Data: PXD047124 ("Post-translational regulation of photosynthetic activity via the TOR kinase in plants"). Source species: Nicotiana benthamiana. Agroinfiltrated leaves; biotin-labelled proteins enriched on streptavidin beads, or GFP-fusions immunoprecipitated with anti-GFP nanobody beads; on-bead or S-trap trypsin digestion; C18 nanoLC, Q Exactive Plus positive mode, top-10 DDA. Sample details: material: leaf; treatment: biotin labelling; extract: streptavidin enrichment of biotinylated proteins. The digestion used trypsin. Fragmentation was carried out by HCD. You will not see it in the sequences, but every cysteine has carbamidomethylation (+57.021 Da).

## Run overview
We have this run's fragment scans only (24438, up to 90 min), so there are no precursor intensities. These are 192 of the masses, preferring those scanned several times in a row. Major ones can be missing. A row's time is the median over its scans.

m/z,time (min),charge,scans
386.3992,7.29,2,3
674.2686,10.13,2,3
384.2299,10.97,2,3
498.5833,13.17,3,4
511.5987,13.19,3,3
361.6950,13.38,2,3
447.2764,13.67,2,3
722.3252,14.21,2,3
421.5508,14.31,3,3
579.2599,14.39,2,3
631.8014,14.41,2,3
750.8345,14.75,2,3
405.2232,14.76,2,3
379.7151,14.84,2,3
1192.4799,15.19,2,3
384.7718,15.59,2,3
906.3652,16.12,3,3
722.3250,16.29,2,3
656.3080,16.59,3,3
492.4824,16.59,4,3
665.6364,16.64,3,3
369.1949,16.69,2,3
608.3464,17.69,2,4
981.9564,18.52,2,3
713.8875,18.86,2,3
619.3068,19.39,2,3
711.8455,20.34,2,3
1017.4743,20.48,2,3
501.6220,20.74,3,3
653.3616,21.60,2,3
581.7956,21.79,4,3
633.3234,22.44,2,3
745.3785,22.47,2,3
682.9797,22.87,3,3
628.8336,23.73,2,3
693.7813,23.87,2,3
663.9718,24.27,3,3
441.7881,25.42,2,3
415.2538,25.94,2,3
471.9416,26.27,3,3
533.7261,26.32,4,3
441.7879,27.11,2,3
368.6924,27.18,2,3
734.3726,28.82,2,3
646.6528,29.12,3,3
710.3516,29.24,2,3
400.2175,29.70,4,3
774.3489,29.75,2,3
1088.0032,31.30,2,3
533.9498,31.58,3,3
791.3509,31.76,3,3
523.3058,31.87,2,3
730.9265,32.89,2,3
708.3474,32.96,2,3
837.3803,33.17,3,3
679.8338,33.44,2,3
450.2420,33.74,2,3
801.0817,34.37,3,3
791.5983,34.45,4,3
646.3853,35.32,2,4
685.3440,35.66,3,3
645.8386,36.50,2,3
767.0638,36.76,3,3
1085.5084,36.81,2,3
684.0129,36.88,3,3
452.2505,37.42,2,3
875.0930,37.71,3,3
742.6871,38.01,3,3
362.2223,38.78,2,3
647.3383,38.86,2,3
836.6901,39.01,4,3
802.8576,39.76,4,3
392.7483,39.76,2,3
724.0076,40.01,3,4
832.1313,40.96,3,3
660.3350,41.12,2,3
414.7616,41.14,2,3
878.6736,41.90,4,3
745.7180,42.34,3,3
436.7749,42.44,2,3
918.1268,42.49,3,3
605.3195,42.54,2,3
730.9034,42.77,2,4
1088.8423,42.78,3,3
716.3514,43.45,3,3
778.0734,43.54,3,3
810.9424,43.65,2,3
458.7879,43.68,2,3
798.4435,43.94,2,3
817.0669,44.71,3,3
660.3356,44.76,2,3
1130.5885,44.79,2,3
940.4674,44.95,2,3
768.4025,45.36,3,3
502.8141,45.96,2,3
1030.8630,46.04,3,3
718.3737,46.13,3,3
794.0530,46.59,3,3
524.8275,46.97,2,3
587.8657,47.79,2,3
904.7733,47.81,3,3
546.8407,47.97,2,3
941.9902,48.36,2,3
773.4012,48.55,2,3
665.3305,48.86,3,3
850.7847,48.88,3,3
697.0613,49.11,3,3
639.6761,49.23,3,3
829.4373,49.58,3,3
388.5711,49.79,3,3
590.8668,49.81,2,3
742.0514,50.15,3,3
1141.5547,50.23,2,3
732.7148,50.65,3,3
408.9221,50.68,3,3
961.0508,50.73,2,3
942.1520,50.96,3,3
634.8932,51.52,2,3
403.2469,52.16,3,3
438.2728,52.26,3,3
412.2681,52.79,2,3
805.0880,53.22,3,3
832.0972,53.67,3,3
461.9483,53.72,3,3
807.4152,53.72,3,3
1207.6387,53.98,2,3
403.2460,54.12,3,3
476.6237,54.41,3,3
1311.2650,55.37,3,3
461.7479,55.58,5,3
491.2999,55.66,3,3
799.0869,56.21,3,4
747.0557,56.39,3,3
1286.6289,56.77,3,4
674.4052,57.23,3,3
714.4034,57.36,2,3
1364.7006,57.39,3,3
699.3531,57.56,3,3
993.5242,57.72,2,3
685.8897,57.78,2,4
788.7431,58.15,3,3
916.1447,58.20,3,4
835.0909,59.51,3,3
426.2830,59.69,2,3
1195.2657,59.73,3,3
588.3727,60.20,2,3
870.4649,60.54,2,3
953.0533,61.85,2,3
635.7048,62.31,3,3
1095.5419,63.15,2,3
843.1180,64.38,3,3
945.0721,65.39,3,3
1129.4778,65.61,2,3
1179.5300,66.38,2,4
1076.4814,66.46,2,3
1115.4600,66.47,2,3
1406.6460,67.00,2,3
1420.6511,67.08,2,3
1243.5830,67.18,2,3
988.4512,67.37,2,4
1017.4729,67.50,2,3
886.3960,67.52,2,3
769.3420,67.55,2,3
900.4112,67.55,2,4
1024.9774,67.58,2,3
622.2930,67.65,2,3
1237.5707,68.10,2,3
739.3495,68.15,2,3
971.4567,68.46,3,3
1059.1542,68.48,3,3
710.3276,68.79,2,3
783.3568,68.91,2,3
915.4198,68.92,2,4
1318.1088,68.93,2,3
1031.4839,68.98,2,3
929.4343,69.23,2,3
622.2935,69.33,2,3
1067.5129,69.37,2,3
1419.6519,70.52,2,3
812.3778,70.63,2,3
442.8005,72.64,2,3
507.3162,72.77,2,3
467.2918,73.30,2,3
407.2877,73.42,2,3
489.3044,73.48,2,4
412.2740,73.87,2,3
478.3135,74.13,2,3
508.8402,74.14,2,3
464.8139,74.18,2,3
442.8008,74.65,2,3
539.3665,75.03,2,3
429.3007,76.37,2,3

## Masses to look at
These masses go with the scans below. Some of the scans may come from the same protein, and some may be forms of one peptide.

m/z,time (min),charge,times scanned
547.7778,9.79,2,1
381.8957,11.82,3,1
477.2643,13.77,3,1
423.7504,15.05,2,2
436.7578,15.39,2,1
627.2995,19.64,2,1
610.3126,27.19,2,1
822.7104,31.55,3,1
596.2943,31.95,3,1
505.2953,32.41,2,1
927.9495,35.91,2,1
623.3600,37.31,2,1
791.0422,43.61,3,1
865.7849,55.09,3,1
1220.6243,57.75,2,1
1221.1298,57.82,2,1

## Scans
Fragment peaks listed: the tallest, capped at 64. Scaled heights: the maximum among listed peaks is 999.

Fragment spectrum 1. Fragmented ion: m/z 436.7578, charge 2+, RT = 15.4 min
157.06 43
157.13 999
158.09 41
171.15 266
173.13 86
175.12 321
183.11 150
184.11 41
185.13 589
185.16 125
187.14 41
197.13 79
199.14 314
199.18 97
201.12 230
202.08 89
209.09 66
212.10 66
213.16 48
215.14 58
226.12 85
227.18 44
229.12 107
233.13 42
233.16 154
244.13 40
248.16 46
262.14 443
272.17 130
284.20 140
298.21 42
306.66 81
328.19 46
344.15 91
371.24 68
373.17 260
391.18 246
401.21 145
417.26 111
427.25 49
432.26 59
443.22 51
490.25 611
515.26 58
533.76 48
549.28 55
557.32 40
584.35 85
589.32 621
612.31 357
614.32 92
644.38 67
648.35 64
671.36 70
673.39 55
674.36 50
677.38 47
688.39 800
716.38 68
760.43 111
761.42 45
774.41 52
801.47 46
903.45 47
Marked peaks:
| m/z | ion |
|---|---|
| 262.14 | y2 |
| 391.18 | y3 |
| 490.25 | y4 |
| 589.32 | y5 |
| 688.39 | y6 |
| 801.47 | y7 |
| 185.13 | b2 |
| 284.20 | b3 |
| 244.13 | y2-H2O |
| 373.17 | y3-H2O |
| 671.36 | y6-NH3 |
| 157.13 | a2 |
| 171.15 | internal VV-CO |
| 185.16 | internal LV-CO |
| 199.14 | internal VV |
| 201.12 | internal VE-CO |
| 213.16 | internal LV |
| 229.12 | internal VE |
| 298.21 | internal VVV |
| 328.19 | internal VVE |
| 344.15 | internal VED |
| 427.25 | internal VVVE |
Hits:
1. ALVVVEDK: 99%

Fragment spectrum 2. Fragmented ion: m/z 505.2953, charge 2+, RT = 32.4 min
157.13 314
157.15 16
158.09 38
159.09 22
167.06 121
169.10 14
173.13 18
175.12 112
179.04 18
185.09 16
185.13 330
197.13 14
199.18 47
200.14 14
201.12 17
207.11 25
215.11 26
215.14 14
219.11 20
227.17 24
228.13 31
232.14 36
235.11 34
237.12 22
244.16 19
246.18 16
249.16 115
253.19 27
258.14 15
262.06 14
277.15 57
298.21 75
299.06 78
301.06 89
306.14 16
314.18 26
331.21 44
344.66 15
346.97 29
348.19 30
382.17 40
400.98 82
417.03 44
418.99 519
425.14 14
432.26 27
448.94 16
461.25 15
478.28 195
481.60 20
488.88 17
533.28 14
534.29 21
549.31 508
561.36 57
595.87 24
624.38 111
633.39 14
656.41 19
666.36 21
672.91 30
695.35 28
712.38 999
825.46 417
Marked peaks:
| m/z | ion |
|---|---|
| 175.12 | y1 |
| 232.14 | y2 |
| 331.21 | y3 |
| 478.28 | y4 |
| 549.31 | y5 |
| 712.38 | y6 |
| 825.46 | y7 |
| 185.13 | b2 |
| 298.21 | b3 |
| 158.09 | y1-NH3 |
| 215.11 | y2-NH3 |
| 314.18 | y3-NH3 |
| 461.25 | y4-NH3 |
| 695.35 | y6-NH3 |
| 157.13 | a2 |
| 199.18 | internal LI-CO |
| 207.11 | internal YA-CO |
| 219.11 | internal AF |
| 227.17 | internal LI |
| 235.11 | internal YA |
| 249.16 | internal IY-CO |
| 277.15 | internal IY |
| 348.19 | internal IYA |
| 382.17 | internal YAF |
Hits:
1. ALIYAFVGR: 99%

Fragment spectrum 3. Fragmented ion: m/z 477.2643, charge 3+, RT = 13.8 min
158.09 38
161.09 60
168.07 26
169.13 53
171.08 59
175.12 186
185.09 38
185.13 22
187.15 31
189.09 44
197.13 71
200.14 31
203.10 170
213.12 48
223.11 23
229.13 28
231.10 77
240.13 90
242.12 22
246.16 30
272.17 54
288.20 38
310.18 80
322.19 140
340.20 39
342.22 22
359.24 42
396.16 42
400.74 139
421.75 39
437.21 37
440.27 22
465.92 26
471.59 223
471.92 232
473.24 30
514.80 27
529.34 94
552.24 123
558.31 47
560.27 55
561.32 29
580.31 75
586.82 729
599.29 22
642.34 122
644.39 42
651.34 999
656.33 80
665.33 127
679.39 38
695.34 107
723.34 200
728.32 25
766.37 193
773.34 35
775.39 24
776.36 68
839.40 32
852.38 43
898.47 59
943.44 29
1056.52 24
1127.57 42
Marked peaks:
| m/z | ion |
|---|---|
| 175.12 | y1 |
| 246.16 | y2 |
| 359.24 | y3 |
| 529.34 | y5 |
| 400.74 | y7^2+ |
| 514.80 | y9^2+ |
| 558.31 | y10^2+ |
| 586.82 | y11^2+ |
| 651.34 | y12^2+ |
| 158.09 | y1-NH3 |
| 229.13 | y2-NH3 |
| 342.22 | y3-NH3 |
| 898.47 | y8-NH3 |
| 642.34 | y12-H2O^2+ |
| 240.13 | b2-H2O |
| 471.59 | p-NH3^3+ |
| 471.92 | p-NH3^3+ M+1 |
Hits:
1. KEGSIDRDAVLAR: 99%

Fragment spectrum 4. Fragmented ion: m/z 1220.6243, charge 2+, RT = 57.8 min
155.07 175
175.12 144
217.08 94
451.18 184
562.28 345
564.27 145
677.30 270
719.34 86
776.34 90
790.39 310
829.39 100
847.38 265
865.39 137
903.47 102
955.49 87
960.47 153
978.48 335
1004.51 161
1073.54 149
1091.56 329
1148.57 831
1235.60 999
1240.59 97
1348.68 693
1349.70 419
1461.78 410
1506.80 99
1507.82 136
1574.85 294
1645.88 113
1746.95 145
Marked peaks:
| m/z | ion |
|---|---|
| 175.12 | y1 |
| 562.28 | y4 |
| 677.30 | y5 |
| 790.39 | y6 |
| 903.47 | y7 |
| 1004.51 | y8 |
| 1148.57 | y10 |
| 1235.60 | y11 |
| 1461.78 | y13 |
| 1574.85 | y14 |
| 1645.88 | y15 |
| 1746.95 | y16 |
| 217.08 | b2 |
| 451.18 | b4 |
| 564.27 | b5 |
| 865.39 | b8 |
| 978.48 | b9 |
| 1091.56 | b10 |
| 1348.68 | b13 |
| 776.34 | b7-H2O |
| 847.38 | b8-H2O |
| 960.47 | b9-H2O |
| 1073.54 | b10-H2O |
Hits:
1. DTYALETAILLSGSTILDQCVR at M+1: 99%

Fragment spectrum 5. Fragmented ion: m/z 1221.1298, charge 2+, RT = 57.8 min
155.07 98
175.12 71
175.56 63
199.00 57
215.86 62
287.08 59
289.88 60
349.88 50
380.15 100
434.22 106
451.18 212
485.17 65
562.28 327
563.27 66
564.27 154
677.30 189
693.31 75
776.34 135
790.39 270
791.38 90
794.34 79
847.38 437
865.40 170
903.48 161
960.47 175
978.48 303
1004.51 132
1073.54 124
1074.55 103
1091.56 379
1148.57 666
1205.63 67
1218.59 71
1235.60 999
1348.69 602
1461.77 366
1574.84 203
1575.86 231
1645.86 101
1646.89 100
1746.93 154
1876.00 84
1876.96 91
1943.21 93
Marked peaks:
| m/z | ion |
|---|---|
| 175.12 | y1 |
| 434.22 | y3 |
| 562.28 | y4 |
| 677.30 | y5 |
| 790.39 | y6 |
| 903.48 | y7 |
| 1004.51 | y8 |
| 1148.57 | y10 |
| 1235.60 | y11 |
| 1461.77 | y13 |
| 1574.84 | y14 |
| 1645.86 | y15 |
| 1746.93 | y16 |
| 1876.00 | y17 |
| 380.15 | b3 |
| 451.18 | b4 |
| 564.27 | b5 |
| 693.31 | b6 |
| 794.34 | b7 |
| 865.40 | b8 |
| 978.48 | b9 |
| 1091.56 | b10 |
| 1348.69 | b13 |
| 1218.59 | y11-NH3 |
| 776.34 | b7-H2O |
| 847.38 | b8-H2O |
| 960.47 | b9-H2O |
| 1073.54 | b10-H2O |
Hits:
1. DTYALETAILLSGSTILDQCVR at M+2: 99%

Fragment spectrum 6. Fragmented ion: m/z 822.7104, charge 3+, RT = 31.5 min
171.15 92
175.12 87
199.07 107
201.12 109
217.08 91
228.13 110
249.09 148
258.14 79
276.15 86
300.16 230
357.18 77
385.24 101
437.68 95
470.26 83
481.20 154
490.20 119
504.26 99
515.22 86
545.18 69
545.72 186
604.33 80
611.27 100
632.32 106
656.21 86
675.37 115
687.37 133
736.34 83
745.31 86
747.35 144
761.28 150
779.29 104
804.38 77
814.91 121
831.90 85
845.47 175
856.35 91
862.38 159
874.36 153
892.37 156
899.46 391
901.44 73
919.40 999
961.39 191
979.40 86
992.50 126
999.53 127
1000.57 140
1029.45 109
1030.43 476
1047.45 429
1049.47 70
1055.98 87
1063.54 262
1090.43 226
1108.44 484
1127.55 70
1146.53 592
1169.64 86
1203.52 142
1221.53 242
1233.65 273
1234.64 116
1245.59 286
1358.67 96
Marked peaks:
| m/z | ion |
|---|---|
| 276.15 | y2 |
| 504.26 | y4 |
| 632.32 | y5 |
| 747.35 | y6 |
| 862.38 | y7 |
| 919.40 | y8 |
| 1047.45 | y9 |
| 1146.53 | y10 |
| 1245.59 | y11 |
| 1358.67 | y12 |
| 249.09 | b2 |
| 779.29 | b8 |
| 892.37 | b9 |
| 979.40 | b10 |
| 1108.44 | b11 |
| 1221.53 | b12 |
| 258.14 | y2-H2O |
| 1029.45 | y9-H2O |
| 1030.43 | y9-NH3 |
| 515.22 | y9-H2O^2+ |
| 761.28 | b8-H2O |
| 874.36 | b9-H2O |
| 961.39 | b10-H2O |
| 1090.43 | b11-H2O |
| 1203.52 | b12-H2O |
| 199.07 | internal SE-H2O |
| 201.12 | internal TV |
| 217.08 | internal SE |
| 228.13 | internal VQ |
| 357.18 | internal QEV |
Hits:
1. M(+15.99)TVGDDGSLSEIVVQGDDQEVEK: 99%

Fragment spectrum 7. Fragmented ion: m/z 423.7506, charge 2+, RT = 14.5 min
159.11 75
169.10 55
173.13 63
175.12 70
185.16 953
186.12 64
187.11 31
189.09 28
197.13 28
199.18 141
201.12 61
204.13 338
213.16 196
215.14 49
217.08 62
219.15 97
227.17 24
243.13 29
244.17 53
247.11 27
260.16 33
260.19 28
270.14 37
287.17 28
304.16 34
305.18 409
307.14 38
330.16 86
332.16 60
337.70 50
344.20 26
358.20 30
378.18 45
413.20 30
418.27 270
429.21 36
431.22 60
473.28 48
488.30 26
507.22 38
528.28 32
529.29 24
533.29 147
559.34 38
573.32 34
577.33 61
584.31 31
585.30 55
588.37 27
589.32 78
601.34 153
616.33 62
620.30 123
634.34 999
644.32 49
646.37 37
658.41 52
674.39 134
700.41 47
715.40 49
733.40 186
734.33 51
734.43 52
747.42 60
Marked peaks:
| m/z | ion |
|---|---|
| 418.27 | y4 |
| 533.29 | y5 |
| 634.34 | y6 |
| 747.42 | y7 |
| 213.16 | b2 |
| 201.12 | y4-NH3^2+ |
| 616.33 | y6-H2O |
| 185.16 | a2 |
| 189.09 | internal TD-CO |
| 197.13 | internal LT-H2O |
| 215.14 | internal LT |
| 217.08 | internal TD |
| 330.16 | internal LTD |
Hits:
1. VLTDGITK: 55%

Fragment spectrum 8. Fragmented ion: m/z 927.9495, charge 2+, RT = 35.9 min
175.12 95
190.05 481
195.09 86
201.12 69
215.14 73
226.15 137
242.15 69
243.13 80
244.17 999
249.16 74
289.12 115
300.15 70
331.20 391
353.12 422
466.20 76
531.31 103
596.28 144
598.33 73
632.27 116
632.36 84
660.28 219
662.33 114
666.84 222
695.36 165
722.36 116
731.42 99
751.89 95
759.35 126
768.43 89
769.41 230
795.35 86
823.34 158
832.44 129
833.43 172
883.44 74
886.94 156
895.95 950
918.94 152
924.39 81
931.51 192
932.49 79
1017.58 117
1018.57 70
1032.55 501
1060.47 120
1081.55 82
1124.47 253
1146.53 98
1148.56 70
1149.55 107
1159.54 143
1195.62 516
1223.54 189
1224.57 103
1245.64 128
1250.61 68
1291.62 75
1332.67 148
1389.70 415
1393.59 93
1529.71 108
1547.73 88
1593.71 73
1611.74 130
Marked peaks:
| m/z | ion |
|---|---|
| 244.17 | y2 |
| 331.20 | y3 |
| 531.31 | y5 |
| 632.36 | y6 |
| 931.51 | y9 |
| 1032.55 | y10 |
| 1195.62 | y11 |
| 1332.67 | y12 |
| 666.84 | y12^2+ |
| 1389.70 | y13 |
| 695.36 | y13^2+ |
| 751.89 | y14^2+ |
| 833.43 | y15^2+ |
| 190.05 | b1 |
| 353.12 | b2 |
| 466.20 | b3 |
| 660.28 | b5 |
| 823.34 | b6 |
| 924.39 | b7 |
| 1124.47 | b9 |
| 1223.54 | b10 |
| 1611.74 | b14 |
| 226.15 | y2-H2O |
| 289.12 | b2-CH4SO |
| 596.28 | b5-CH4SO |
| 759.35 | b6-CH4SO |
| 1060.47 | b9-CH4SO |
| 1159.54 | b10-CH4SO |
| 1393.59 | b12-H2O |
| 1547.73 | b14-CH4SO |
| 1593.71 | b14-H2O |
| 795.35 | a6 |
| 895.95 | p-CH4SO^2+ |
| 918.94 | p-H2O^2+ |
| 195.09 | internal GH |
| 201.12 | internal VT |
| 300.15 | internal AEV |
Hits:
1. (+42.01)-M(+15.99)YLGHYTAEVTSLSPK: 99%

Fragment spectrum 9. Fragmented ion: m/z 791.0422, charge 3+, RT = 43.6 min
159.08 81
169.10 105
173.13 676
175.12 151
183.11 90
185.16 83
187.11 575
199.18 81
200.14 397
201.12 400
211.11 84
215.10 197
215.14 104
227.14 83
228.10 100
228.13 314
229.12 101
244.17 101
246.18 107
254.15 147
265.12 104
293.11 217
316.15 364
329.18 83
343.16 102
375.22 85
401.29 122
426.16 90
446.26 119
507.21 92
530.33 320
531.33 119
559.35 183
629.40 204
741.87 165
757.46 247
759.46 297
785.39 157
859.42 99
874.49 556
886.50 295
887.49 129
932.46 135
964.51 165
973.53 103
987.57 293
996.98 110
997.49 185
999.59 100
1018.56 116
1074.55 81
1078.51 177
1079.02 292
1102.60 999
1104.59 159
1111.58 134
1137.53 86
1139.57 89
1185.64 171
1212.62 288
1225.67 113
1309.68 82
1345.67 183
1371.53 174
Marked peaks:
| m/z | ion |
|---|---|
| 175.12 | y1 |
| 401.29 | y3 |
| 530.33 | y4 |
| 629.40 | y5 |
| 757.46 | y6 |
| 886.50 | y7 |
| 999.59 | y8 |
| 1185.64 | y10 |
| 1345.67 | y11 |
| 741.87 | y12^2+ |
| 785.39 | y13^2+ |
| 932.46 | y15^2+ |
| 996.98 | y16^2+ |
| 1078.51 | y17^2+ |
| 215.10 | b2 |
| 507.21 | b4 |
| 1371.53 | b11 |
| 187.11 | a2 |
| 1079.02 | y17^2+ M+1 |
Hits:
1. DVYEFFSHCGEIEQVEIIR at M+1: 99%

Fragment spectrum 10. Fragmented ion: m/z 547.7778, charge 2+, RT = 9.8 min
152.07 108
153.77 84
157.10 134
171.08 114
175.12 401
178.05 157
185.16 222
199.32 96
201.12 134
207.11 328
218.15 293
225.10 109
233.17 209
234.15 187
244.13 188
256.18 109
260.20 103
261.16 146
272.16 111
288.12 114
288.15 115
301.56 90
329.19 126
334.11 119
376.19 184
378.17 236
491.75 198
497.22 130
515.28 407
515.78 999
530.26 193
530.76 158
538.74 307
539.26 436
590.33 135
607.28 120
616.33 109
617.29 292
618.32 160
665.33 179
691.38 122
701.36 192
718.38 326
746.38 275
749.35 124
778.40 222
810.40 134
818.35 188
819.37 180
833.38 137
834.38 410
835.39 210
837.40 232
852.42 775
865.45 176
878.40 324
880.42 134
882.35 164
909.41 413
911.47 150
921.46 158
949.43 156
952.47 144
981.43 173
Marked peaks:
| m/z | ion |
|---|---|
| 175.12 | y1 |
| 590.33 | y5 |
| 691.38 | y6 |
| 778.40 | y7 |
| 865.45 | y8 |
| 952.47 | y9 |
| 819.37 | b9 |
| 539.26 | p-NH3^2+ |
Hits:
1. AASSSTSLNTR: 85%

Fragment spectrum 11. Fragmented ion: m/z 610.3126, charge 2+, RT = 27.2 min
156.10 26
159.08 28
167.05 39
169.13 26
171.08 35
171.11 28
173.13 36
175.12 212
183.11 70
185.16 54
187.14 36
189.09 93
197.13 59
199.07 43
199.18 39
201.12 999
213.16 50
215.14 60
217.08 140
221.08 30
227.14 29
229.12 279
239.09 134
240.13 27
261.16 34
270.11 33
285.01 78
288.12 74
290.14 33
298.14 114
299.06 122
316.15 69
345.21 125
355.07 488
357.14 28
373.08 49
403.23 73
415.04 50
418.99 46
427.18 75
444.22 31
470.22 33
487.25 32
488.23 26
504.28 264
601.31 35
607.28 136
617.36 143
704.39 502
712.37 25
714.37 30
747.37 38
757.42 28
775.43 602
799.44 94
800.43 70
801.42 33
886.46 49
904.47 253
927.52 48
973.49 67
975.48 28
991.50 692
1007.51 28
Marked peaks:
| m/z | ion |
|---|---|
| 175.12 | y1 |
| 290.14 | y2 |
| 403.23 | y3 |
| 504.28 | y4 |
| 617.36 | y5 |
| 704.39 | y6 |
| 775.43 | y7 |
| 904.47 | y8 |
| 991.50 | y9 |
| 229.12 | b2 |
| 316.15 | b3 |
| 487.25 | y4-NH3 |
| 757.42 | y7-H2O |
| 886.46 | y8-H2O |
| 973.49 | y9-H2O |
| 298.14 | b3-H2O |
| 427.18 | b4-H2O |
| 201.12 | a2 |
| 601.31 | p-H2O^2+ |
| 159.08 | internal AS |
| 187.14 | internal IT-CO |
| 189.09 | internal SE-CO |
| 197.13 | internal IT-H2O |
| 199.07 | internal SE-H2O |
| 215.14 | internal IT |
| 217.08 | internal SE |
| 270.11 | internal SEA-H2O |
| 288.12 | internal SEA |
Hits:
1. DLSEASITLDR: 99%

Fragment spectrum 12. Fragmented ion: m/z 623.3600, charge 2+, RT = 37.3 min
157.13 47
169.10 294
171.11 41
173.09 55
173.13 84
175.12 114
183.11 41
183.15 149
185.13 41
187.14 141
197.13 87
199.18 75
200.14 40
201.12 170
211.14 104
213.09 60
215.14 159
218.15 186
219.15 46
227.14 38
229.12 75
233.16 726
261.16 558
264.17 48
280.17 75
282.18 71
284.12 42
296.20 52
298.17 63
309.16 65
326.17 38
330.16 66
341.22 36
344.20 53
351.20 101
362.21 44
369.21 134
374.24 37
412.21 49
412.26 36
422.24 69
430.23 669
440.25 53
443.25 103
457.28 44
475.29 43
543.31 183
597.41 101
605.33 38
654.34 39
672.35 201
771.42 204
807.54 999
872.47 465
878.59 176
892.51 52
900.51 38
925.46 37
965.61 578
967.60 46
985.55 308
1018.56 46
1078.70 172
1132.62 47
Marked peaks:
| m/z | ion |
|---|---|
| 218.15 | y2 |
| 430.23 | y4 |
| 543.31 | y5 |
| 672.35 | y6 |
| 771.42 | y7 |
| 872.47 | y8 |
| 985.55 | y9 |
| 1132.62 | y10 |
| 261.16 | b2 |
| 374.24 | b3 |
| 475.29 | b4 |
| 200.14 | y2-H2O |
| 201.12 | y2-NH3 |
| 412.21 | y4-H2O |
| 654.34 | y6-H2O |
| 457.28 | b4-H2O |
| 233.16 | a2 |
| 183.15 | internal LP-CO |
| 187.14 | internal IT-CO |
| 197.13 | internal IT-H2O |
| 211.14 | internal LP |
| 213.09 | internal PD |
| 215.14 | internal IT |
| 229.12 | internal VE |
| 284.12 | internal PDA |
| 326.17 | internal LPD |
| 330.16 | internal TVE |
| 344.20 | internal FIT-H2O |
| 362.21 | internal FIT |
| 443.25 | internal ITVE |
Hits:
1. LFITVELPDAK: 99%
Probable co-eluting peptide: APISAPLPLLVR (2+, m/z 623.90): b2 169.10, y1 175.12, b3 282.18, b4 369.21, b5 440.25, y5 597.41, y7 807.54, y9 965.61, y10 1078.70

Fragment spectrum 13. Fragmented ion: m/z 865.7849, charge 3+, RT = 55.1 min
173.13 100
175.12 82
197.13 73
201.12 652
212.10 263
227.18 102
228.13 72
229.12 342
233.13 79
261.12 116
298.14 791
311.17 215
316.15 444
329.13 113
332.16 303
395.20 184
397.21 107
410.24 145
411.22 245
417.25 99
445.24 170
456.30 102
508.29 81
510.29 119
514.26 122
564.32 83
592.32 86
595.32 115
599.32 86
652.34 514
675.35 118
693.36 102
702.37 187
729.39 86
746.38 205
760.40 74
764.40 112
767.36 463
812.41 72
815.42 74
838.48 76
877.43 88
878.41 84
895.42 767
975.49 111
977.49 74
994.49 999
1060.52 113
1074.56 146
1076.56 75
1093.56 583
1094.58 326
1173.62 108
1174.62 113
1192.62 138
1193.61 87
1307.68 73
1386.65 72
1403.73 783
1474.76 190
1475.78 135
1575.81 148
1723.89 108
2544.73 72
Marked peaks:
| m/z | ion |
|---|---|
| 175.12 | y1 |
| 395.20 | y3 |
| 508.29 | y4 |
| 595.32 | y5 |
| 652.34 | y6 |
| 767.36 | y7 |
| 895.42 | y8 |
| 994.49 | y9 |
| 1093.56 | y10 |
| 702.37 | y13^2+ |
| 1474.76 | y14 |
| 1575.81 | y15 |
| 229.12 | b2 |
| 316.15 | b3 |
| 1192.62 | b11 |
| 1403.73 | b13 |
| 877.43 | y8-H2O |
| 878.41 | y8-NH3 |
| 693.36 | y13-H2O^2+ |
| 298.14 | b3-H2O |
| 411.22 | b4-H2O |
| 1174.62 | b11-H2O |
| 201.12 | a2 |
| 212.10 | internal PN |
| 228.13 | internal VQ |
| 233.13 | internal PY-CO |
| 261.12 | internal PY |
| 311.17 | internal PNV |
| 332.16 | internal PYA |
| 410.24 | internal PNVV |
| 445.24 | internal LPYA |
| 592.32 | internal PYALF |
Hits:
1. DISLPYALFTAPNVVVQDGSLGYR: 99%

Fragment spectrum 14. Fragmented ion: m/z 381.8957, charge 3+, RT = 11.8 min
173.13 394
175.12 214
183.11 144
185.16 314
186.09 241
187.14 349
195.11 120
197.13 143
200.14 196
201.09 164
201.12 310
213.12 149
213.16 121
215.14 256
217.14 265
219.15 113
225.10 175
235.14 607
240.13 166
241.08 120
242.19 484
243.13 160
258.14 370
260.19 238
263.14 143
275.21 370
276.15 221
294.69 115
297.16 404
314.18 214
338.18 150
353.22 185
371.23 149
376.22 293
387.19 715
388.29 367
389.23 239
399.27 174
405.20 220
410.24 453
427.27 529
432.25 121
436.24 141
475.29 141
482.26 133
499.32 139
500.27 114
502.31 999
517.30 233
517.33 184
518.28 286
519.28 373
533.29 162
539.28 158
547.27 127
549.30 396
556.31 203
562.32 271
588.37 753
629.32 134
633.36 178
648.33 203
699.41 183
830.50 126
Marked peaks:
| m/z | ion |
|---|---|
| 275.21 | y2 |
| 388.29 | y3 |
| 517.33 | y4 |
| 588.37 | y5 |
| 294.69 | y5^2+ |
| 830.50 | y7 |
| 200.14 | b2 |
| 314.18 | b3 |
| 427.27 | b4 |
| 556.31 | b5 |
| 499.32 | y4-H2O |
| 699.41 | y6-H2O |
| 183.11 | b2-NH3 |
| 297.16 | b3-NH3 |
| 410.24 | b4-NH3 |
| 539.28 | b5-NH3 |
| 399.27 | a4 |
| 376.22 | p-NH3^3+ |
| 353.22 | internal ELK-H2O |
| 371.23 | internal ELK |
Hits:
1. KANLEAELKK: 99%

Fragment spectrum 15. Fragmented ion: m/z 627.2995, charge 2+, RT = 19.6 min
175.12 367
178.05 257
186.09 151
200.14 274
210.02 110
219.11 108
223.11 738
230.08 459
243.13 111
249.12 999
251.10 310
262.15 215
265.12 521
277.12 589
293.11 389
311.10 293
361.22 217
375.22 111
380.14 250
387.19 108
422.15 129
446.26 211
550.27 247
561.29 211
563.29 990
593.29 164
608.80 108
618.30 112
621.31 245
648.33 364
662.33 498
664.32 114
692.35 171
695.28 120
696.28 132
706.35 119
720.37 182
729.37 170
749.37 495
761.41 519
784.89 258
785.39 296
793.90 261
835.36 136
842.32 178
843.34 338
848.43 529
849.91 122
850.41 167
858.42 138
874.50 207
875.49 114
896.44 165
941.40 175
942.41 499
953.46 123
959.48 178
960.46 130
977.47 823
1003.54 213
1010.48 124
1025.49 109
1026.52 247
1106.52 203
Marked peaks:
| m/z | ion |
|---|---|
| 375.22 | y3 |
| 561.29 | y5 |
| 662.33 | y6 |
| 848.43 | y8 |
| 977.47 | y9 |
| 1106.52 | y10 |
| 277.12 | b2 |
| 249.12 | a2 |
| 387.19 | internal VTDA |
Hits:
1. FEESVTDAVEK: 99%

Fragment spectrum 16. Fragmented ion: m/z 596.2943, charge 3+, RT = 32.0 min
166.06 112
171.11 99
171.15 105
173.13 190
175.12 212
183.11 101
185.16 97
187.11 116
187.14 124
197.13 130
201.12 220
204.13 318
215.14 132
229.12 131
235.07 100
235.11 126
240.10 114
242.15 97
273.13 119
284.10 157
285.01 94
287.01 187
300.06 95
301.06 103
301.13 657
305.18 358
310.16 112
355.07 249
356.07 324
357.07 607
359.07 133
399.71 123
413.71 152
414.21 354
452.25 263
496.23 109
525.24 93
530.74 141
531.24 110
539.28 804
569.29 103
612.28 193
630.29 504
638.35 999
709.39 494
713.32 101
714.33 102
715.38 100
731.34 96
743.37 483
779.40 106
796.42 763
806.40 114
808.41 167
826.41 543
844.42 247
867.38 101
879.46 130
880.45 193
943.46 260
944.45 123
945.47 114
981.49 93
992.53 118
Marked peaks:
| m/z | ion |
|---|---|
| 204.13 | y2 |
| 305.18 | y3 |
| 452.25 | y4 |
| 539.28 | y5 |
| 638.35 | y6 |
| 709.39 | y7 |
| 796.42 | y8 |
| 943.46 | y9 |
| 301.13 | b2 |
| 414.21 | b3 |
| 630.29 | b5 |
| 743.37 | b6 |
| 844.42 | b7 |
| 496.23 | b8^2+ |
| 187.11 | y2-NH3 |
| 779.40 | y8-NH3 |
| 879.46 | y9-CH4SO |
| 612.28 | b5-H2O |
| 826.41 | b7-H2O |
| 413.71 | b7-H2O^2+ |
| 530.74 | b9-H2O^2+ |
| 273.13 | a2 |
| 171.11 | internal AV |
| 173.13 | internal LS-CO |
| 183.11 | internal LS-H2O |
| 187.14 | internal LT-CO |
| 197.13 | internal LT-H2O |
| 201.12 | internal LS |
| 215.14 | internal LT |
| 235.07 | internal M(+15.99)S |
| 235.11 | internal SF |
Hits:
1. YHLSELTM(+15.99)SAVSFTGK: 99%

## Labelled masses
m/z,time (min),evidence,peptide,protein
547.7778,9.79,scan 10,AASSSTSLNTR,a variant or close relative of Multiprotein-bridging factor 1b-like (A0A1U7X763)
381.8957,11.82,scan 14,KANLEAELKK,Remorin-like isoform X1 (A0A1U7WU25)
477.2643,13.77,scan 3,KEGSIDRDAVLAR,Remorin-like isoform X1 (A0A1U7WU25)
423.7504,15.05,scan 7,VLTDGITK (uncertain),-
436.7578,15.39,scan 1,ALVVVEDK,Remorin-like isoform X1 (A0A1U7WU25)
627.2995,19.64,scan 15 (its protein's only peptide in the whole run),FEESVTDAVEK,"Argininosuccinate lyase, chloroplastic-like (A0A1U7XWD9) (rests on one peptide)"
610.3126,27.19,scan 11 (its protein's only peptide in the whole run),DLSEASITLDR,Signal peptide peptidase-like 1 (A0A1U7W1E4) (rests on one peptide)
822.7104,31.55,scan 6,M(+15.99)TVGDDGSLSEIVVQGDDQEVEK,Uncharacterized protein LOC104224012 (A0A1U7W5H6)
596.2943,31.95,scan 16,YHLSELTM(+15.99)SAVSFTGK,a variant or close relative of Binding partner of ACD11 1 isoform X1 (A0A1S3WYH8)
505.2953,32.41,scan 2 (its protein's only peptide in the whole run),ALIYAFVGR,Vesicle-associated membrane protein 722-like (A0A1U7UZ40) (rests on one peptide)
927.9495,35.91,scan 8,(+42.01)-M(+15.99)YLGHYTAEVTSLSPK,Binding partner of ACD11 1 isoform X1 (A0A1S3WYH8)
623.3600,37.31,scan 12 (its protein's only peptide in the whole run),LFITVELPDAK,Co-chaperone protein p23 (A0A1U7X198) (rests on one peptide)
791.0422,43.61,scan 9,DVYEFFSHCGEIEQVEIIR at M+1,Binding partner of ACD11 1 isoform X1 (A0A1S3WYH8)
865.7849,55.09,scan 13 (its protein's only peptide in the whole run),DISLPYALFTAPNVVVQDGSLGYR,Lichenase (A0A1S4C3P6) (rests on one peptide)
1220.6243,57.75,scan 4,DTYALETAILLSGSTILDQCVR at M+1,Binding partner of ACD11 1 isoform X1 (A0A1S3WYH8)
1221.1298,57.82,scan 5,DTYALETAILLSGSTILDQCVR at M+2,Binding partner of ACD11 1 isoform X1 (A0A1S3WYH8)

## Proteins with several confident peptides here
- Scans 1, 3 and 14: 3 peptides of Remorin-like isoform X1 (LOC104227621, A0A1U7WU25, Nicotiana sylvestris). These scans cover residues 64-71, 80-92 and 132-141 of its 207 residues.
- Scans 4, 5, 8, 9 and 16: 4 peptides of Binding partner of ACD11 1 isoform X1 (LOC107759357, A0A1S3WYH8, Nicotiana tabacum) or of its close relatives.